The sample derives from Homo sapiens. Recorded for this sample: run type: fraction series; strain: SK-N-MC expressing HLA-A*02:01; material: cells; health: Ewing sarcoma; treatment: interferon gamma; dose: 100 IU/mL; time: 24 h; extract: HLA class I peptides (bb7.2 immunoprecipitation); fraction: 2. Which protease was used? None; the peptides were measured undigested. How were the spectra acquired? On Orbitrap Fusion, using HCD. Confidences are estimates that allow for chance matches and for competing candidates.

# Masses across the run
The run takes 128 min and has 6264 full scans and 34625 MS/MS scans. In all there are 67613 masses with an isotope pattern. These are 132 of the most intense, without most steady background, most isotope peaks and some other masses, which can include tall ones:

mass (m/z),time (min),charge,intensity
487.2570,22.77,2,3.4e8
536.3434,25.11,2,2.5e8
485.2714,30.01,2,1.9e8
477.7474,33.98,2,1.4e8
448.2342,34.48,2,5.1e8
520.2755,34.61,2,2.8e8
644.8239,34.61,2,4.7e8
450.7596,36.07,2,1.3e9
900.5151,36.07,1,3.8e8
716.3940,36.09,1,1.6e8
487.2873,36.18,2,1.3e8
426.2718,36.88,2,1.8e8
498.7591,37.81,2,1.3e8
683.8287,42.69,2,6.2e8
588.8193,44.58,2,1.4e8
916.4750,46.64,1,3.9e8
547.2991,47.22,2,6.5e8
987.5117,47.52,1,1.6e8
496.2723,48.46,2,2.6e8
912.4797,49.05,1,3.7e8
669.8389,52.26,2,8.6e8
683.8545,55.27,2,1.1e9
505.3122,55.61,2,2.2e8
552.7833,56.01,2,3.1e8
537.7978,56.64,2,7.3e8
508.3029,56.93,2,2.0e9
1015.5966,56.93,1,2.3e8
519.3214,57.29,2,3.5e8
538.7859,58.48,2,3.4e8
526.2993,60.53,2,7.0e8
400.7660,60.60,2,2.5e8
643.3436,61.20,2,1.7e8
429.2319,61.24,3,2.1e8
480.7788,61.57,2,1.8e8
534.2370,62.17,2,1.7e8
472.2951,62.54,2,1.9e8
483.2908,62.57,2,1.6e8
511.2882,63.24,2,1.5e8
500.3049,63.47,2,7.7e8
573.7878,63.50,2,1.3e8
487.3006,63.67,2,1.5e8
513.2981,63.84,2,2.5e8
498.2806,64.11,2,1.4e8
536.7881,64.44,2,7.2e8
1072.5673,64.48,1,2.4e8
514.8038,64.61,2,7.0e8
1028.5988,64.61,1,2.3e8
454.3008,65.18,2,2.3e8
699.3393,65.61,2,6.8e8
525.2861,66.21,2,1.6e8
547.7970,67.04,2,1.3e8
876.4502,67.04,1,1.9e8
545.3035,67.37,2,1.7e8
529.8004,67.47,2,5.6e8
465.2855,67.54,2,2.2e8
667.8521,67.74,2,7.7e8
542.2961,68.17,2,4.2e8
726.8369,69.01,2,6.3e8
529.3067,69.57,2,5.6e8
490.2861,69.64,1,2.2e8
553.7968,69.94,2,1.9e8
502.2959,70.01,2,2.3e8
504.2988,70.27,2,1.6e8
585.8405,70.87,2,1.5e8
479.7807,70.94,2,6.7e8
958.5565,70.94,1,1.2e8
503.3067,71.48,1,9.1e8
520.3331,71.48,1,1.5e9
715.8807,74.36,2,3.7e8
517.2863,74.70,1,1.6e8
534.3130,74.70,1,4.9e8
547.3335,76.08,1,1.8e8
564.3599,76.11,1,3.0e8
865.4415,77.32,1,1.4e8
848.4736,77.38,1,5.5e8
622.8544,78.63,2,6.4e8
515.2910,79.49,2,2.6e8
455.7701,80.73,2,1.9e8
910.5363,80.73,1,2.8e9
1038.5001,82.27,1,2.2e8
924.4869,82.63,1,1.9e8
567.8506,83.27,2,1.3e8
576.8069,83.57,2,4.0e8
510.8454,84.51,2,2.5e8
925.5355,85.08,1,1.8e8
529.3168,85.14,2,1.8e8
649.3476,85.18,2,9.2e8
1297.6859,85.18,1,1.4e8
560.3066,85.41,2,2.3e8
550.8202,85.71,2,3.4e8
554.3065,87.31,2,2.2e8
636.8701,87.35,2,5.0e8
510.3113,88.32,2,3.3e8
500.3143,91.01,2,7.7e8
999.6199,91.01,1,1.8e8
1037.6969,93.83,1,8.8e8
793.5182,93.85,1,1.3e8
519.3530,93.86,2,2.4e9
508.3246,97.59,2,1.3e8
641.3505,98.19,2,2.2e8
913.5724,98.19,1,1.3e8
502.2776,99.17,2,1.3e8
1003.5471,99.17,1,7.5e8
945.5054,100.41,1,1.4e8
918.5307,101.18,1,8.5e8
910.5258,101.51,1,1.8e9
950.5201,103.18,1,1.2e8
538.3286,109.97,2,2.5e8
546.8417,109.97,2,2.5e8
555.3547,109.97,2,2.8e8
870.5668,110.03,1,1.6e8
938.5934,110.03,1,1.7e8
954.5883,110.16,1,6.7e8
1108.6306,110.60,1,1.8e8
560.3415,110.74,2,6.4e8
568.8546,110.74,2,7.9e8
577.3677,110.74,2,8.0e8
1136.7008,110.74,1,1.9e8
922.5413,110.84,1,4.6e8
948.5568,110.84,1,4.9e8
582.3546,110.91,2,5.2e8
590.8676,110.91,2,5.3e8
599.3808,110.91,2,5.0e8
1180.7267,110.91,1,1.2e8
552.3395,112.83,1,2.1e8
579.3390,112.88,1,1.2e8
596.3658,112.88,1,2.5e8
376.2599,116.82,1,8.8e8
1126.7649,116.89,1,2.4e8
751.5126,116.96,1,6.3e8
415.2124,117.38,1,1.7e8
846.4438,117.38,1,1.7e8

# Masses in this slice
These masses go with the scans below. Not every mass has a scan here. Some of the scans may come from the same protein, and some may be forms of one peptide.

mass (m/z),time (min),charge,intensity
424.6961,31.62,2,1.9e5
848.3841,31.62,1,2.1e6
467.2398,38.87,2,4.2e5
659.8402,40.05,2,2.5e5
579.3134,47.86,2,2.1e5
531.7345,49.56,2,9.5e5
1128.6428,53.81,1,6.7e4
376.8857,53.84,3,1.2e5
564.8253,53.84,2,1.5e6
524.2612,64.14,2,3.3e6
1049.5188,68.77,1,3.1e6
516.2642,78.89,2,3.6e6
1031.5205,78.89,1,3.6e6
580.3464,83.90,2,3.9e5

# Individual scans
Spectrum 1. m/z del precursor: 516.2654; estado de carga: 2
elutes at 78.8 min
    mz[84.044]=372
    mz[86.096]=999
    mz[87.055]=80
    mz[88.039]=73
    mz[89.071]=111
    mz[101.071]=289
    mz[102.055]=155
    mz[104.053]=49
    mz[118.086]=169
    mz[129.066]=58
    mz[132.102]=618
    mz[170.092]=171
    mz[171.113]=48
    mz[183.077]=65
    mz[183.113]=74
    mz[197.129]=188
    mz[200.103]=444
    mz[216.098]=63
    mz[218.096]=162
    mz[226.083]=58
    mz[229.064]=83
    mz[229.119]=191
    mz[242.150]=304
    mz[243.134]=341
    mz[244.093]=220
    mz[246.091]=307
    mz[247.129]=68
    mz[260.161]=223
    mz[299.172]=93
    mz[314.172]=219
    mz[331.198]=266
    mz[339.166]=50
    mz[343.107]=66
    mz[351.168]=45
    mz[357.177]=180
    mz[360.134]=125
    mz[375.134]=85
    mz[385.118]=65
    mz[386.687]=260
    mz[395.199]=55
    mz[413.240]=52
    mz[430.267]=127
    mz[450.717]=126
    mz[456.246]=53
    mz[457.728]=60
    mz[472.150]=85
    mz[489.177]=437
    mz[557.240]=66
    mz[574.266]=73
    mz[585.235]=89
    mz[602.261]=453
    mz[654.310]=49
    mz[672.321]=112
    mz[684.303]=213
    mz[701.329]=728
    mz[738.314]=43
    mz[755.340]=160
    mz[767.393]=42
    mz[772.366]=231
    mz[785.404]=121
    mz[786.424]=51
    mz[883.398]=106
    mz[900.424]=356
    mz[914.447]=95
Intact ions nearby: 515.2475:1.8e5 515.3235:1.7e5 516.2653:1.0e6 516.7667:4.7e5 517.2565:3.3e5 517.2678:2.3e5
Matched peaks:
132.10,y1
260.16,y2
331.20,y3
430.27,y4
246.09,b2
360.13,b3
489.18,b4
602.26,b5
701.33,b6
772.37,b7
900.42,b8
242.15,y2-H2O
243.13,y2-NH3
314.17,y3-NH3
413.24,y4-NH3
229.06,b2-NH3
343.11,b3-NH3
472.15,b4-NH3
585.24,b5-NH3
684.30,b6-NH3
755.34,b7-NH3
883.40,b8-NH3
87.06,a1
218.10,a2
574.27,a5
171.11,int VA
200.10,int AQ
216.10,int NE-CO
226.08,int NE-H2O
244.09,int NE
299.17,int VAQ
339.17,int NEI-H2O
357.18,int NEI
375.13,int MNE
456.25,int NEIV
84.04,immonium E-H2O
86.10,immonium L/I
101.07,immonium Q
102.06,immonium E
104.05,immonium M
Ranking: {"NMNEIVAQI": "99%"}
From: AP-3 complex subunit sigma-2 (AP3S2, P59780)

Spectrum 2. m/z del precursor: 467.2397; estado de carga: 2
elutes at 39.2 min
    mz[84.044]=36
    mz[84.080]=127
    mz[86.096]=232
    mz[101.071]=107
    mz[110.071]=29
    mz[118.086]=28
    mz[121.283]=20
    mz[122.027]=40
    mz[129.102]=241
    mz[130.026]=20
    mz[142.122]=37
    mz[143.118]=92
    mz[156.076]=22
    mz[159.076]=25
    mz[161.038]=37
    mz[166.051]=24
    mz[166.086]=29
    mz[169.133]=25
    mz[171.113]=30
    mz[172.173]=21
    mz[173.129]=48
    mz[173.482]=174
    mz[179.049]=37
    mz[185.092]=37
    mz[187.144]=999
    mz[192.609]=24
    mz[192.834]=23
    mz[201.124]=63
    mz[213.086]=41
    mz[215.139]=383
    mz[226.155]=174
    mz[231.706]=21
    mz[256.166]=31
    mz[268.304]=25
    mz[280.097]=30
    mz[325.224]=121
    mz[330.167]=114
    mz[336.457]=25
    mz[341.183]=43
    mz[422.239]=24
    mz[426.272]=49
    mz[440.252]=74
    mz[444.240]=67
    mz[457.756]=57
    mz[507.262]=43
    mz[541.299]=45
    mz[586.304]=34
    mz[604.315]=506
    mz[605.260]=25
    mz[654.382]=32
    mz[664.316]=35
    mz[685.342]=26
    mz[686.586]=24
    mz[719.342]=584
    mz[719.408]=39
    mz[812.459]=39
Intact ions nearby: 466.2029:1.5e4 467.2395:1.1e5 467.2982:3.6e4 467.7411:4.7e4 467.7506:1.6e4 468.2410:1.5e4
Matched peaks:
122.03,y1
179.05,y2
280.10,y3
507.26,y5
604.32,y6
719.34,y7
215.14,b2
330.17,b3
654.38,b6
812.46,b8
161.04,y2-H2O
586.30,y6-H2O
187.14,a2
159.08,int TG
173.13,int VT-CO
185.09,int DP-CO
201.12,int VT
213.09,int DP
226.16,int PK
325.22,int PKV
341.18,int DPK
426.27,int PKVT
440.25,int DPKV
84.08,immonium K-NH3
86.10,immonium L/I
Ranking: {"TLDPKVTGC": "99%"}
From: H/ACA ribonucleoprotein complex subunit DKC1 (DKC1, O60832)

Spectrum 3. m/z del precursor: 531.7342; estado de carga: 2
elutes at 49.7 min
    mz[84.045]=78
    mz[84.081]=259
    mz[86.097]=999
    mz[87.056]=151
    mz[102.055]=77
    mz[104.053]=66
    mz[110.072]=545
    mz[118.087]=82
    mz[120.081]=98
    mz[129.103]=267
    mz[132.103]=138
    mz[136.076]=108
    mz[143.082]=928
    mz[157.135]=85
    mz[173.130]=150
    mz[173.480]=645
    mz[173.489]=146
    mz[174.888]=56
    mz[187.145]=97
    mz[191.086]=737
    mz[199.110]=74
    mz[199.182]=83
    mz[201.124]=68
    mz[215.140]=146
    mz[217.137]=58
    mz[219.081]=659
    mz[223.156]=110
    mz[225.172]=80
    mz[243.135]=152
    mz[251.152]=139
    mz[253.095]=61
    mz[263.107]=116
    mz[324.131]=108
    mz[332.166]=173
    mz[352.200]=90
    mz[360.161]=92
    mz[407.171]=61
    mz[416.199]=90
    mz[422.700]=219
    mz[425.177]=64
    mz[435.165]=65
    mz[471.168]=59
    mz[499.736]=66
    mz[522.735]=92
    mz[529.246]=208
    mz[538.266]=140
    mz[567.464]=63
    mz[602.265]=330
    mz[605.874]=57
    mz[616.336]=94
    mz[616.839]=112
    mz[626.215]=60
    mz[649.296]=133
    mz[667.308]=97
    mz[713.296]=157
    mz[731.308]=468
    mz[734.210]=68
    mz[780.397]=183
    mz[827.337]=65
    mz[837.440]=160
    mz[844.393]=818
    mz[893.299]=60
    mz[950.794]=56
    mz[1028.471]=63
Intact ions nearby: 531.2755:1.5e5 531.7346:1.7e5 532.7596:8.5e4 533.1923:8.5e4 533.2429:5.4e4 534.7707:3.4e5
Matched peaks:
132.10,y1
416.20,y3
602.27,y5
731.31,y6
844.39,y7
422.70,y7 2+
219.08,b2
332.17,b3
215.14,y2-CH4SO
352.20,y3-CH4SO
538.27,y5-CH4SO
667.31,y6-CH4SO
713.30,y6-H2O
780.40,y7-CH4SO
191.09,a2
499.74,p-CH4SO 2+
522.74,p-H2O 2+
243.14,int LE
253.10,int DH
324.13,int ADH
471.17,int ADHM(ox)
84.05,immonium E-H2O
86.10,immonium L/I
102.06,immonium E
104.05,immonium M
110.07,immonium H
Ranking: {"SMLEADHM(ox)L": "99%"}
From: Plakophilin-2 (PKP2, Q99959)

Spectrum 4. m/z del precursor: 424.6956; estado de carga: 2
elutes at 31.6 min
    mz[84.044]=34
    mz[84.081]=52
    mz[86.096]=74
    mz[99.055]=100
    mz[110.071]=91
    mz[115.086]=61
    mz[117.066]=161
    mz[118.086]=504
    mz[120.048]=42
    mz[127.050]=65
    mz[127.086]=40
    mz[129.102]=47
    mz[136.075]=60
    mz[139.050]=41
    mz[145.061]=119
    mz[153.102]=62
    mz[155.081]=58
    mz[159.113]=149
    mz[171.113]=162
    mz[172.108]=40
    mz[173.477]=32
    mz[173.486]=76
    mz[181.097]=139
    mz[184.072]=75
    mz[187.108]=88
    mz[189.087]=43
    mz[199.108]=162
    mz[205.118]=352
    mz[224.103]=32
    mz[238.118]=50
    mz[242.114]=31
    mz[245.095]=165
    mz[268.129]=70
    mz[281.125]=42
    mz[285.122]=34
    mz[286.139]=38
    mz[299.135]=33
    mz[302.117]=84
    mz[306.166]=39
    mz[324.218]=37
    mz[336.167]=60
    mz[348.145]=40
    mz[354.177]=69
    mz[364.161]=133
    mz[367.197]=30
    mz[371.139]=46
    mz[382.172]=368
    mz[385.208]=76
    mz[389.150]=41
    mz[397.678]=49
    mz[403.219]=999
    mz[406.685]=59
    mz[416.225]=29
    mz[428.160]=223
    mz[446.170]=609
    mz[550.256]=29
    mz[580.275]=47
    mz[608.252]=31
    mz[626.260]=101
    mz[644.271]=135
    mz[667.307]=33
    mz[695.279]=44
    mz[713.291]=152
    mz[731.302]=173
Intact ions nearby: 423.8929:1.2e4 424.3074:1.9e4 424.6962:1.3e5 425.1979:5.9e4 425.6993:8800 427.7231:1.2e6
Matched peaks:
118.09,y1
205.12,y2
306.17,y3
403.22,y4
550.26,y5
145.06,b2
299.14,b4
446.17,b5
644.27,b7
731.30,b8
187.11,y2-H2O
385.21,y4-H2O
127.05,b2-H2O
184.07,b3-H2O
281.13,b4-H2O
382.17,b5-CH4SO
428.16,b5-H2O
580.28,b7-CH4SO
626.26,b7-H2O
667.31,b8-CH4SO
713.29,b8-H2O
117.07,a2
127.09,int GP-CO
155.08,int GP
171.11,int PT-CO
181.10,int PT-H2O
189.09,int TS
199.11,int PT
224.10,int SGP-H2O
242.11,int SGP
245.10,int PM(ox)
268.13,int PTS-H2O
286.14,int PTS
302.12,int GPM(ox)
389.15,int SGPM(ox)
Ranking: {"GSGPM(ox)PTSV": "99%"}
From: Plakophilin-2 (PKP2, Q99959)

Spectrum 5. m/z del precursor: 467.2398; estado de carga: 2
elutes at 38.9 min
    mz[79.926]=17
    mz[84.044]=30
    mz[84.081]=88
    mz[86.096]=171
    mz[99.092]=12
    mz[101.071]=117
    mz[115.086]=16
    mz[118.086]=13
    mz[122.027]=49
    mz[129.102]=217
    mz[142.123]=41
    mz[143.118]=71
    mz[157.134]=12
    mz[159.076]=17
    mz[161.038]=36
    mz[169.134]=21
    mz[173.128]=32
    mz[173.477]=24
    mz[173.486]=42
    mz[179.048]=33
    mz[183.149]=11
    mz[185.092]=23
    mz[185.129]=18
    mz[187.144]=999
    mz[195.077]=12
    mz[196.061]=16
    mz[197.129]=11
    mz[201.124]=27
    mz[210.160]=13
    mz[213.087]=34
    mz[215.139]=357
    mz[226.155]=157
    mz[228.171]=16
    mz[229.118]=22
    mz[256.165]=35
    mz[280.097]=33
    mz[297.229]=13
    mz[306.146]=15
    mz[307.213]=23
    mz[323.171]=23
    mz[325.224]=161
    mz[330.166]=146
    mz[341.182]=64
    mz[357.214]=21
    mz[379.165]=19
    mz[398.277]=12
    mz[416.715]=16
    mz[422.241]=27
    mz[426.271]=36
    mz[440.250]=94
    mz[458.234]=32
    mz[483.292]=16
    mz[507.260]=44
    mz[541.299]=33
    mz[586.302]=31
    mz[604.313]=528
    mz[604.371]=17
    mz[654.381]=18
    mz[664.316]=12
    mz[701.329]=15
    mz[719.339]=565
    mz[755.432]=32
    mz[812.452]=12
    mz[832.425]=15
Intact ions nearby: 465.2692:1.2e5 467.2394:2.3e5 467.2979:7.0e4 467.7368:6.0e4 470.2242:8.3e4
The same precursor as scan 2 and at about the same time. The peaks in common include that scan's b6, b8, y1, y2, y3, y5, y6 and y7.
Matched peaks:
122.03,y1
179.05,y2
280.10,y3
379.17,y4
507.26,y5
604.31,y6
719.34,y7
832.43,y8
416.72,y8 2+
215.14,b2
330.17,b3
654.38,b6
755.43,b7
812.45,b8
161.04,y2-H2O
586.30,y6-H2O
701.33,y7-H2O
197.13,b2-H2O
187.14,a2
458.23,p-H2O 2+
159.08,int TG
173.13,int VT-CO
185.09,int DP-CO
201.12,int VT
213.09,int DP
226.16,int PK
228.17,int KV
229.12,int LD
325.22,int PKV
341.18,int DPK
426.27,int PKVT
440.25,int DPKV
483.29,int PKVTG
84.08,immonium K-NH3
86.10,immonium L/I
Ranking: {"TLDPKVTGC": "99%"}
From: H/ACA ribonucleoprotein complex subunit DKC1 (DKC1, O60832)

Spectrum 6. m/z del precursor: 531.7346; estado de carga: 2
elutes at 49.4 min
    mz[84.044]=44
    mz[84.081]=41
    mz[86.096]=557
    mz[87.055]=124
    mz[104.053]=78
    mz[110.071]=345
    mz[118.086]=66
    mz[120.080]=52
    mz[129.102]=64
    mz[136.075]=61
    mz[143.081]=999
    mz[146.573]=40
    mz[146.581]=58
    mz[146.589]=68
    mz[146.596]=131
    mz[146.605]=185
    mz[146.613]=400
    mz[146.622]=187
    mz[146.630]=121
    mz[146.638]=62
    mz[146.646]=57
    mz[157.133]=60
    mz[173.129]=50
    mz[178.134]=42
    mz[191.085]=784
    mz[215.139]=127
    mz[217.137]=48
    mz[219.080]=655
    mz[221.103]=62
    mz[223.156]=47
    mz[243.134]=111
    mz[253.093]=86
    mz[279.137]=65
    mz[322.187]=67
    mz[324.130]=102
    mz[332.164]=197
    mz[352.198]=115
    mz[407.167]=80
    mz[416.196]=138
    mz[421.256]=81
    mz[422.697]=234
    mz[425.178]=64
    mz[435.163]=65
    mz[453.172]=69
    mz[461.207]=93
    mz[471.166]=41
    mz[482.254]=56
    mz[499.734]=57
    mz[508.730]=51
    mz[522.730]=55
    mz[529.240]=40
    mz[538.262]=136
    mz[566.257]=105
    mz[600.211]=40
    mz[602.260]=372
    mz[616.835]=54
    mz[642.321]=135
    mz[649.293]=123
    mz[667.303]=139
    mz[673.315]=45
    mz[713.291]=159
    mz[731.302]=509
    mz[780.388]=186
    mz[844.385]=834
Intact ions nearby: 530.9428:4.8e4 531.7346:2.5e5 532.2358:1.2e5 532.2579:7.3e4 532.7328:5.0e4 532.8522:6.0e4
Same precursor as scan 3 and at about the same time. Recurring here: that scan's b2, b3, y3, y5, y6, y7 and y7 2+.
Matched peaks:
279.14,y2
416.20,y3
602.26,y5
731.30,y6
844.39,y7
422.70,y7 2+
219.08,b2
332.16,b3
461.21,b4
215.14,y2-CH4SO
352.20,y3-CH4SO
538.26,y5-CH4SO
667.30,y6-CH4SO
713.29,y6-H2O
780.39,y7-CH4SO
191.09,a2
499.73,p-CH4SO 2+
522.73,p-H2O 2+
243.13,int LE
253.09,int DH
324.13,int ADH
453.17,int EADH
471.17,int ADHM(ox)
84.04,immonium E-H2O
86.10,immonium L/I
104.05,immonium M
110.07,immonium H
Ranking: {"SMLEADHM(ox)L": "99%"}
From: Plakophilin-2 (PKP2, Q99959)

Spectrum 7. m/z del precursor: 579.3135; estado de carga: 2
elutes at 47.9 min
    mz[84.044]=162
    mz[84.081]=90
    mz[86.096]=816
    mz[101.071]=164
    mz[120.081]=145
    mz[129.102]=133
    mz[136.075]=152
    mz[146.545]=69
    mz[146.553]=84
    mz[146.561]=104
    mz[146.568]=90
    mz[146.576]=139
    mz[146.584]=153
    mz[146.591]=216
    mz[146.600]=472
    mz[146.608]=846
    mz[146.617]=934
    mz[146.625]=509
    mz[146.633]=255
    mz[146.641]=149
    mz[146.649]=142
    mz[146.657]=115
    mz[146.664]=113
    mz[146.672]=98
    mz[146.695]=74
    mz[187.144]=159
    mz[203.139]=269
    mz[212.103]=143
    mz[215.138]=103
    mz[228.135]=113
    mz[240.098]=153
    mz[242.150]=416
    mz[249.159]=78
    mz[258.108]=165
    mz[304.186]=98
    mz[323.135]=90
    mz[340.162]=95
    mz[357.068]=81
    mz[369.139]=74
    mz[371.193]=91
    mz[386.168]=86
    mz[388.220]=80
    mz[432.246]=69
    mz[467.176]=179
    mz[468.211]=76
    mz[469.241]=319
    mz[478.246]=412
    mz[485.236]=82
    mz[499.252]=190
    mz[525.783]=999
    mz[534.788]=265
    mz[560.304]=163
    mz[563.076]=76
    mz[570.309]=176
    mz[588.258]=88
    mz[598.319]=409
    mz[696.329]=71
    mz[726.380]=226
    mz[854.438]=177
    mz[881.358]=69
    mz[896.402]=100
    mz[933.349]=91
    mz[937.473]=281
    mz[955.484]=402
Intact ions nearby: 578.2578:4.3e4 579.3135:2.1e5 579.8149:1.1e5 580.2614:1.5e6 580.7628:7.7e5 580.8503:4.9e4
Matched peaks:
203.14,y2
304.19,y3
432.25,y4
560.30,y5
242.15,b2
371.19,b3
499.25,b4
598.32,b5
726.38,b6
854.44,b7
955.48,b8
937.47,b8-H2O
570.31,p-H2O 2+
386.17,int QEQ
485.24,int QEQV
84.04,immonium E-H2O
86.10,immonium L/I
101.07,immonium Q
Ranking: {"IQEQVQQTLA": "99%"}
From: Plakophilin-2 (PKP2, Q99959)

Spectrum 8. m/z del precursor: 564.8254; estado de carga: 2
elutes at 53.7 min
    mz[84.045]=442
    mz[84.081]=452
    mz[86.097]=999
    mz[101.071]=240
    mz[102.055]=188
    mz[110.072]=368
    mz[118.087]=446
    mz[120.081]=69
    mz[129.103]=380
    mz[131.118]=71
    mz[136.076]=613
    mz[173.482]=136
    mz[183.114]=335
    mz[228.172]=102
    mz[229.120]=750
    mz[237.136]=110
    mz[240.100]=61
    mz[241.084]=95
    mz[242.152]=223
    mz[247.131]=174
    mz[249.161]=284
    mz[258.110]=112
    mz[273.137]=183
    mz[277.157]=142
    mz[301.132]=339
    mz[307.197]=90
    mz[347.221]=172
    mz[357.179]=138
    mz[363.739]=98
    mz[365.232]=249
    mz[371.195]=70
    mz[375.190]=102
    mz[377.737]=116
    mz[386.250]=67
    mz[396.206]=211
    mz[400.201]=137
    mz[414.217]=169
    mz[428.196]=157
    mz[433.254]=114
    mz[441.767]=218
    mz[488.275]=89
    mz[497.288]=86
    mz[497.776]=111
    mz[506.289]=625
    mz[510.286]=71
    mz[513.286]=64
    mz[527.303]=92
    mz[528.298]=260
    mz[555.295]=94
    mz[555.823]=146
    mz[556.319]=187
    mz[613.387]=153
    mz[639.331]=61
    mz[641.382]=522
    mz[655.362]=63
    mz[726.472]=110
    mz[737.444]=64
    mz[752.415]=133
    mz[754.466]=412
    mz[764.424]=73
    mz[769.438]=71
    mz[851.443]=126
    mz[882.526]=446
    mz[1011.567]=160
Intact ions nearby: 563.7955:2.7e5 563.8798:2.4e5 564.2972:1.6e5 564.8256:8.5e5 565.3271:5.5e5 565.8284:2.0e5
Matched peaks:
118.09,y1
247.13,y2
375.19,y3
488.28,y4
764.42,y6
228.17,b2
365.23,b3
528.30,b4
641.38,b5
754.47,b6
377.74,b6 2+
882.53,b7
441.77,b7 2+
1011.57,b8
506.29,b8 2+
229.12,y2-H2O
357.18,y3-H2O
347.22,b3-H2O
510.29,b4-H2O
737.44,b6-NH3
433.25,b7-NH3 2+
497.29,b8-H2O 2+
497.78,b8-NH3 2+
613.39,a5
726.47,a6
555.82,p-H2O 2+
556.32,p-NH3 2+
237.14,int VH
240.10,int QE-H2O
242.15,int LQ
249.16,int YI-CO
258.11,int QE
273.14,int HY-CO
277.16,int YI
301.13,int HY
371.20,int LQE
400.20,int VHY
414.22,int HYI
513.29,int VHYI
527.30,int HYIL
84.05,immonium E-H2O
84.08,immonium K-NH3
86.10,immonium L/I
101.07,immonium Q
102.06,immonium E
110.07,immonium H
136.08,immonium Y
Ranking: {"KVHYILQEV": "99%"}
From: AP-3 complex subunit sigma-2 (AP3S2, P59780)

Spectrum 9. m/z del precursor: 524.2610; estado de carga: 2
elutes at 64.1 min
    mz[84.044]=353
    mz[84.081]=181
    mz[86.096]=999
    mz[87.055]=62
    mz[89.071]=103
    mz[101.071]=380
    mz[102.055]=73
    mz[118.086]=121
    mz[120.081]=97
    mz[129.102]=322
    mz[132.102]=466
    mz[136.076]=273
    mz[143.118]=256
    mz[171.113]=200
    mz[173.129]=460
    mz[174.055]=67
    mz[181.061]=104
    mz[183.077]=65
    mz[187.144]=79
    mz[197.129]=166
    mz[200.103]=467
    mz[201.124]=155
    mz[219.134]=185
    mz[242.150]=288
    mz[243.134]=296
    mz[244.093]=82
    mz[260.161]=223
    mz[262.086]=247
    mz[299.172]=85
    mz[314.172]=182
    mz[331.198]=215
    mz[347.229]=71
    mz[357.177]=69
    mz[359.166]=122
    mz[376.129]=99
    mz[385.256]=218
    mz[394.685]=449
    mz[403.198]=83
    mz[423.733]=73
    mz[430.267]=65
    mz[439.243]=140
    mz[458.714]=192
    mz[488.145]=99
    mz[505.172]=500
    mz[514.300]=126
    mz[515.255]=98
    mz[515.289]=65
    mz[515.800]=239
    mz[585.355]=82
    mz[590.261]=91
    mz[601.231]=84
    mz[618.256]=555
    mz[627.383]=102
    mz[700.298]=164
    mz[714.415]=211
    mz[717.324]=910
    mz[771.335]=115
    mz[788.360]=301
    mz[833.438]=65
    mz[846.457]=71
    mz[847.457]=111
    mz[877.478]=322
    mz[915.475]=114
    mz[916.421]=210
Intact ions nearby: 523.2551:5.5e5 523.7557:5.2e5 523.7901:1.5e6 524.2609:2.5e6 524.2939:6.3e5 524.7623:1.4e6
Against scan 1, this peptide measures about 15.99 Da heavier. Shared peaks include scan 1's y1, y2, y3 and y4. Moved by the same mass: scan 1's b2 to 262.09, b3 to 376.13, b4 to 505.17, b5 to 618.26, b6 to 717.32.
Matched peaks:
132.10,y1
260.16,y2
331.20,y3
430.27,y4
262.09,b2
376.13,b3
505.17,b4
618.26,b5
717.32,b6
788.36,b7
916.42,b8
242.15,y2-H2O
243.13,y2-NH3
314.17,y3-NH3
488.15,b4-NH3
601.23,b5-NH3
700.30,b6-NH3
771.34,b7-NH3
87.06,a1
590.26,a5
515.26,p-H2O 2+
143.12,int VA-CO
171.11,int VA
200.10,int AQ
244.09,int NE
299.17,int VAQ
357.18,int NEI
84.04,immonium E-H2O
86.10,immonium L/I
101.07,immonium Q
102.06,immonium E
Ranking: {"NM(ox)NEIVAQI": "99%"}
From: AP-3 complex subunit sigma-2 (AP3S2, P59780)

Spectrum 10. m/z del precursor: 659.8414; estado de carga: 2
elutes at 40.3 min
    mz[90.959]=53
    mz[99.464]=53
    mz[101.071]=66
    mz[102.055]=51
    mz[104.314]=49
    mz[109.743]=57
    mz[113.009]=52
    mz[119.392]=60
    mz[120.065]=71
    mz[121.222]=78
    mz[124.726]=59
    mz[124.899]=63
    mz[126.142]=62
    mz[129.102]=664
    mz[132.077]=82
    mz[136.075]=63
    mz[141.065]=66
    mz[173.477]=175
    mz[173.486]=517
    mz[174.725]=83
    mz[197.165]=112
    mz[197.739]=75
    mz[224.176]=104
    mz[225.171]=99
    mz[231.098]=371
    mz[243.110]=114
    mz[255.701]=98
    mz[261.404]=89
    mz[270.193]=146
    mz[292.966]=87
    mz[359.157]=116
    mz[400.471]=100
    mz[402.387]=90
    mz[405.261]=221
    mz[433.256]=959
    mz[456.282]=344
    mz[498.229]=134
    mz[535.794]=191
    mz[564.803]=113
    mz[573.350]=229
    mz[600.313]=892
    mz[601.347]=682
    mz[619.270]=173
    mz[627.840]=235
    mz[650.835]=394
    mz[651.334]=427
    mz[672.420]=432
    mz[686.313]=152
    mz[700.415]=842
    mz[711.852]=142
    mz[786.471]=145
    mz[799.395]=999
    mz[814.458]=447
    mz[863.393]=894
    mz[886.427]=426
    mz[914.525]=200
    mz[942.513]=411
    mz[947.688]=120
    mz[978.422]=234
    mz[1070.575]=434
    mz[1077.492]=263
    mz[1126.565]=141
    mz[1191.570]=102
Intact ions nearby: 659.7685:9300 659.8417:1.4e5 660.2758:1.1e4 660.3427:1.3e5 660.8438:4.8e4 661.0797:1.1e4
Matched peaks:
120.07,y1
619.27,y5
886.43,y8
270.19,b2
433.26,b3
601.35,b5
700.42,b6
814.46,b7
942.51,b8
1070.58,b9
535.79,b9 2+
600.31,b10 2+
102.06,y1-H2O
231.10,y2-H2O
359.16,y3-H2O
405.26,a3
573.35,a5
672.42,a6
914.53,a8
650.84,p-H2O 2+
651.33,p-NH3 2+
243.11,int NQ
101.07,immonium Q
136.08,immonium Y
Ranking: {"RLYPAVNQQET": "99%"}
From: Ran-binding protein 10 (RANBP10, Q6VN20)

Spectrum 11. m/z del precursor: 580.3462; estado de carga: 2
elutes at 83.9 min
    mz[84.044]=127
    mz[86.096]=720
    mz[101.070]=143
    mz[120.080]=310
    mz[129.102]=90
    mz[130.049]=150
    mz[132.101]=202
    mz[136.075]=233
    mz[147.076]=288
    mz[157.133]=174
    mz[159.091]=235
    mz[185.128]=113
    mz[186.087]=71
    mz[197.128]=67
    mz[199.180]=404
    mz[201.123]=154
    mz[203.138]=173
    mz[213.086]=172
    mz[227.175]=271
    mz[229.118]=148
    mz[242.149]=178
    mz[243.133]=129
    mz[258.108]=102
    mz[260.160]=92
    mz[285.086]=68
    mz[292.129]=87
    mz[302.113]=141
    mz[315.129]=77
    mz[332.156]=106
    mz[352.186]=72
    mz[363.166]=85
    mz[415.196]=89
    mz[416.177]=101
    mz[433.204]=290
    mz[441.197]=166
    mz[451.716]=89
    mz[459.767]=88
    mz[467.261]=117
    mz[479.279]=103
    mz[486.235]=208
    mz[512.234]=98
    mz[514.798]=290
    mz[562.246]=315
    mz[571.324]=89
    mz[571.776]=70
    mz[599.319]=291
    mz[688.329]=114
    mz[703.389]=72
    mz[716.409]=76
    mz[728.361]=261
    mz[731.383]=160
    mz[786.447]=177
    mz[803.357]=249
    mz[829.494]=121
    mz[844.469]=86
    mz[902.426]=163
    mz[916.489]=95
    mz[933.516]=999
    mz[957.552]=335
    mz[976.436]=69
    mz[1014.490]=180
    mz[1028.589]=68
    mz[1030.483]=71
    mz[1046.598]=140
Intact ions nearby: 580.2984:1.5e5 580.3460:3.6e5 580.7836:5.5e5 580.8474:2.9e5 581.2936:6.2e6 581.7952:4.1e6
Matched peaks:
132.10,y1
203.14,y2
786.45,y7
933.52,y8
467.26,y8 2+
1046.60,y9
227.18,b2
716.41,b6
829.49,b7
957.55,b8
479.28,b8 2+
1028.59,b9
514.80,b9 2+
916.49,y8-NH3
199.18,a2
242.15,int LQ
243.13,int EL
84.04,immonium E-H2O
86.10,immonium L/I
101.07,immonium Q
120.08,immonium F
Ranking: {"ILFGRELQAL": "99%"}
From: Ran-binding protein 10 (RANBP10, Q6VN20)
Probably co-isolated: ALWDIETGQQ, 2+, precursor 580.78. Ions: y1 147.08, b2 185.13, y3 332.16, y4 433.20, b4 486.24, y5 562.25, b5 599.32, b6 728.36, y8 976.44, b9 1014.49

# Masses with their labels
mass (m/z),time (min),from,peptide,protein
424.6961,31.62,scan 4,GSGPM(ox)PTSV,PKP2
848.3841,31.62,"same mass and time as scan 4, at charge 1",GSGPM(ox)PTSV,PKP2
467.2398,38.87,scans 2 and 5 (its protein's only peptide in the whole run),TLDPKVTGC,DKC1 (rests on one peptide)
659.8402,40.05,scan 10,RLYPAVNQQET,RANBP10
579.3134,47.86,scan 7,IQEQVQQTLA,PKP2
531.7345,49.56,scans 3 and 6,SMLEADHM(ox)L,PKP2
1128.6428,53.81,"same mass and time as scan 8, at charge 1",KVHYILQEV,AP3S2
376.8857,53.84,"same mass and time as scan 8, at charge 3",KVHYILQEV,AP3S2
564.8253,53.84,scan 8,KVHYILQEV,AP3S2
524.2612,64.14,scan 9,NM(ox)NEIVAQI,AP3S2
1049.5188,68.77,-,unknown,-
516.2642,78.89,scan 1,NMNEIVAQI,AP3S2
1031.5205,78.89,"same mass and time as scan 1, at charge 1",NMNEIVAQI,AP3S2
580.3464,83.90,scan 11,ILFGRELQAL,RANBP10

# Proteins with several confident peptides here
- Scans 1, 8 and 9: 2 peptides of AP-3 complex subunit sigma-2 (AP3S2, P59780). These scans cover residues 115-123 and 133-141 of its 193 residues.
- Scans 3, 4, 6 and 7: 3 peptides of Plakophilin-2 (PKP2, Q99959). These scans cover residues 56-65, 358-366 and 712-720 of its 881 residues.
- Scans 10 and 11: 2 peptides of Ran-binding protein 10 (RANBP10, Q6VN20). These scans cover residues 41-51 and 512-521 of its 620 residues.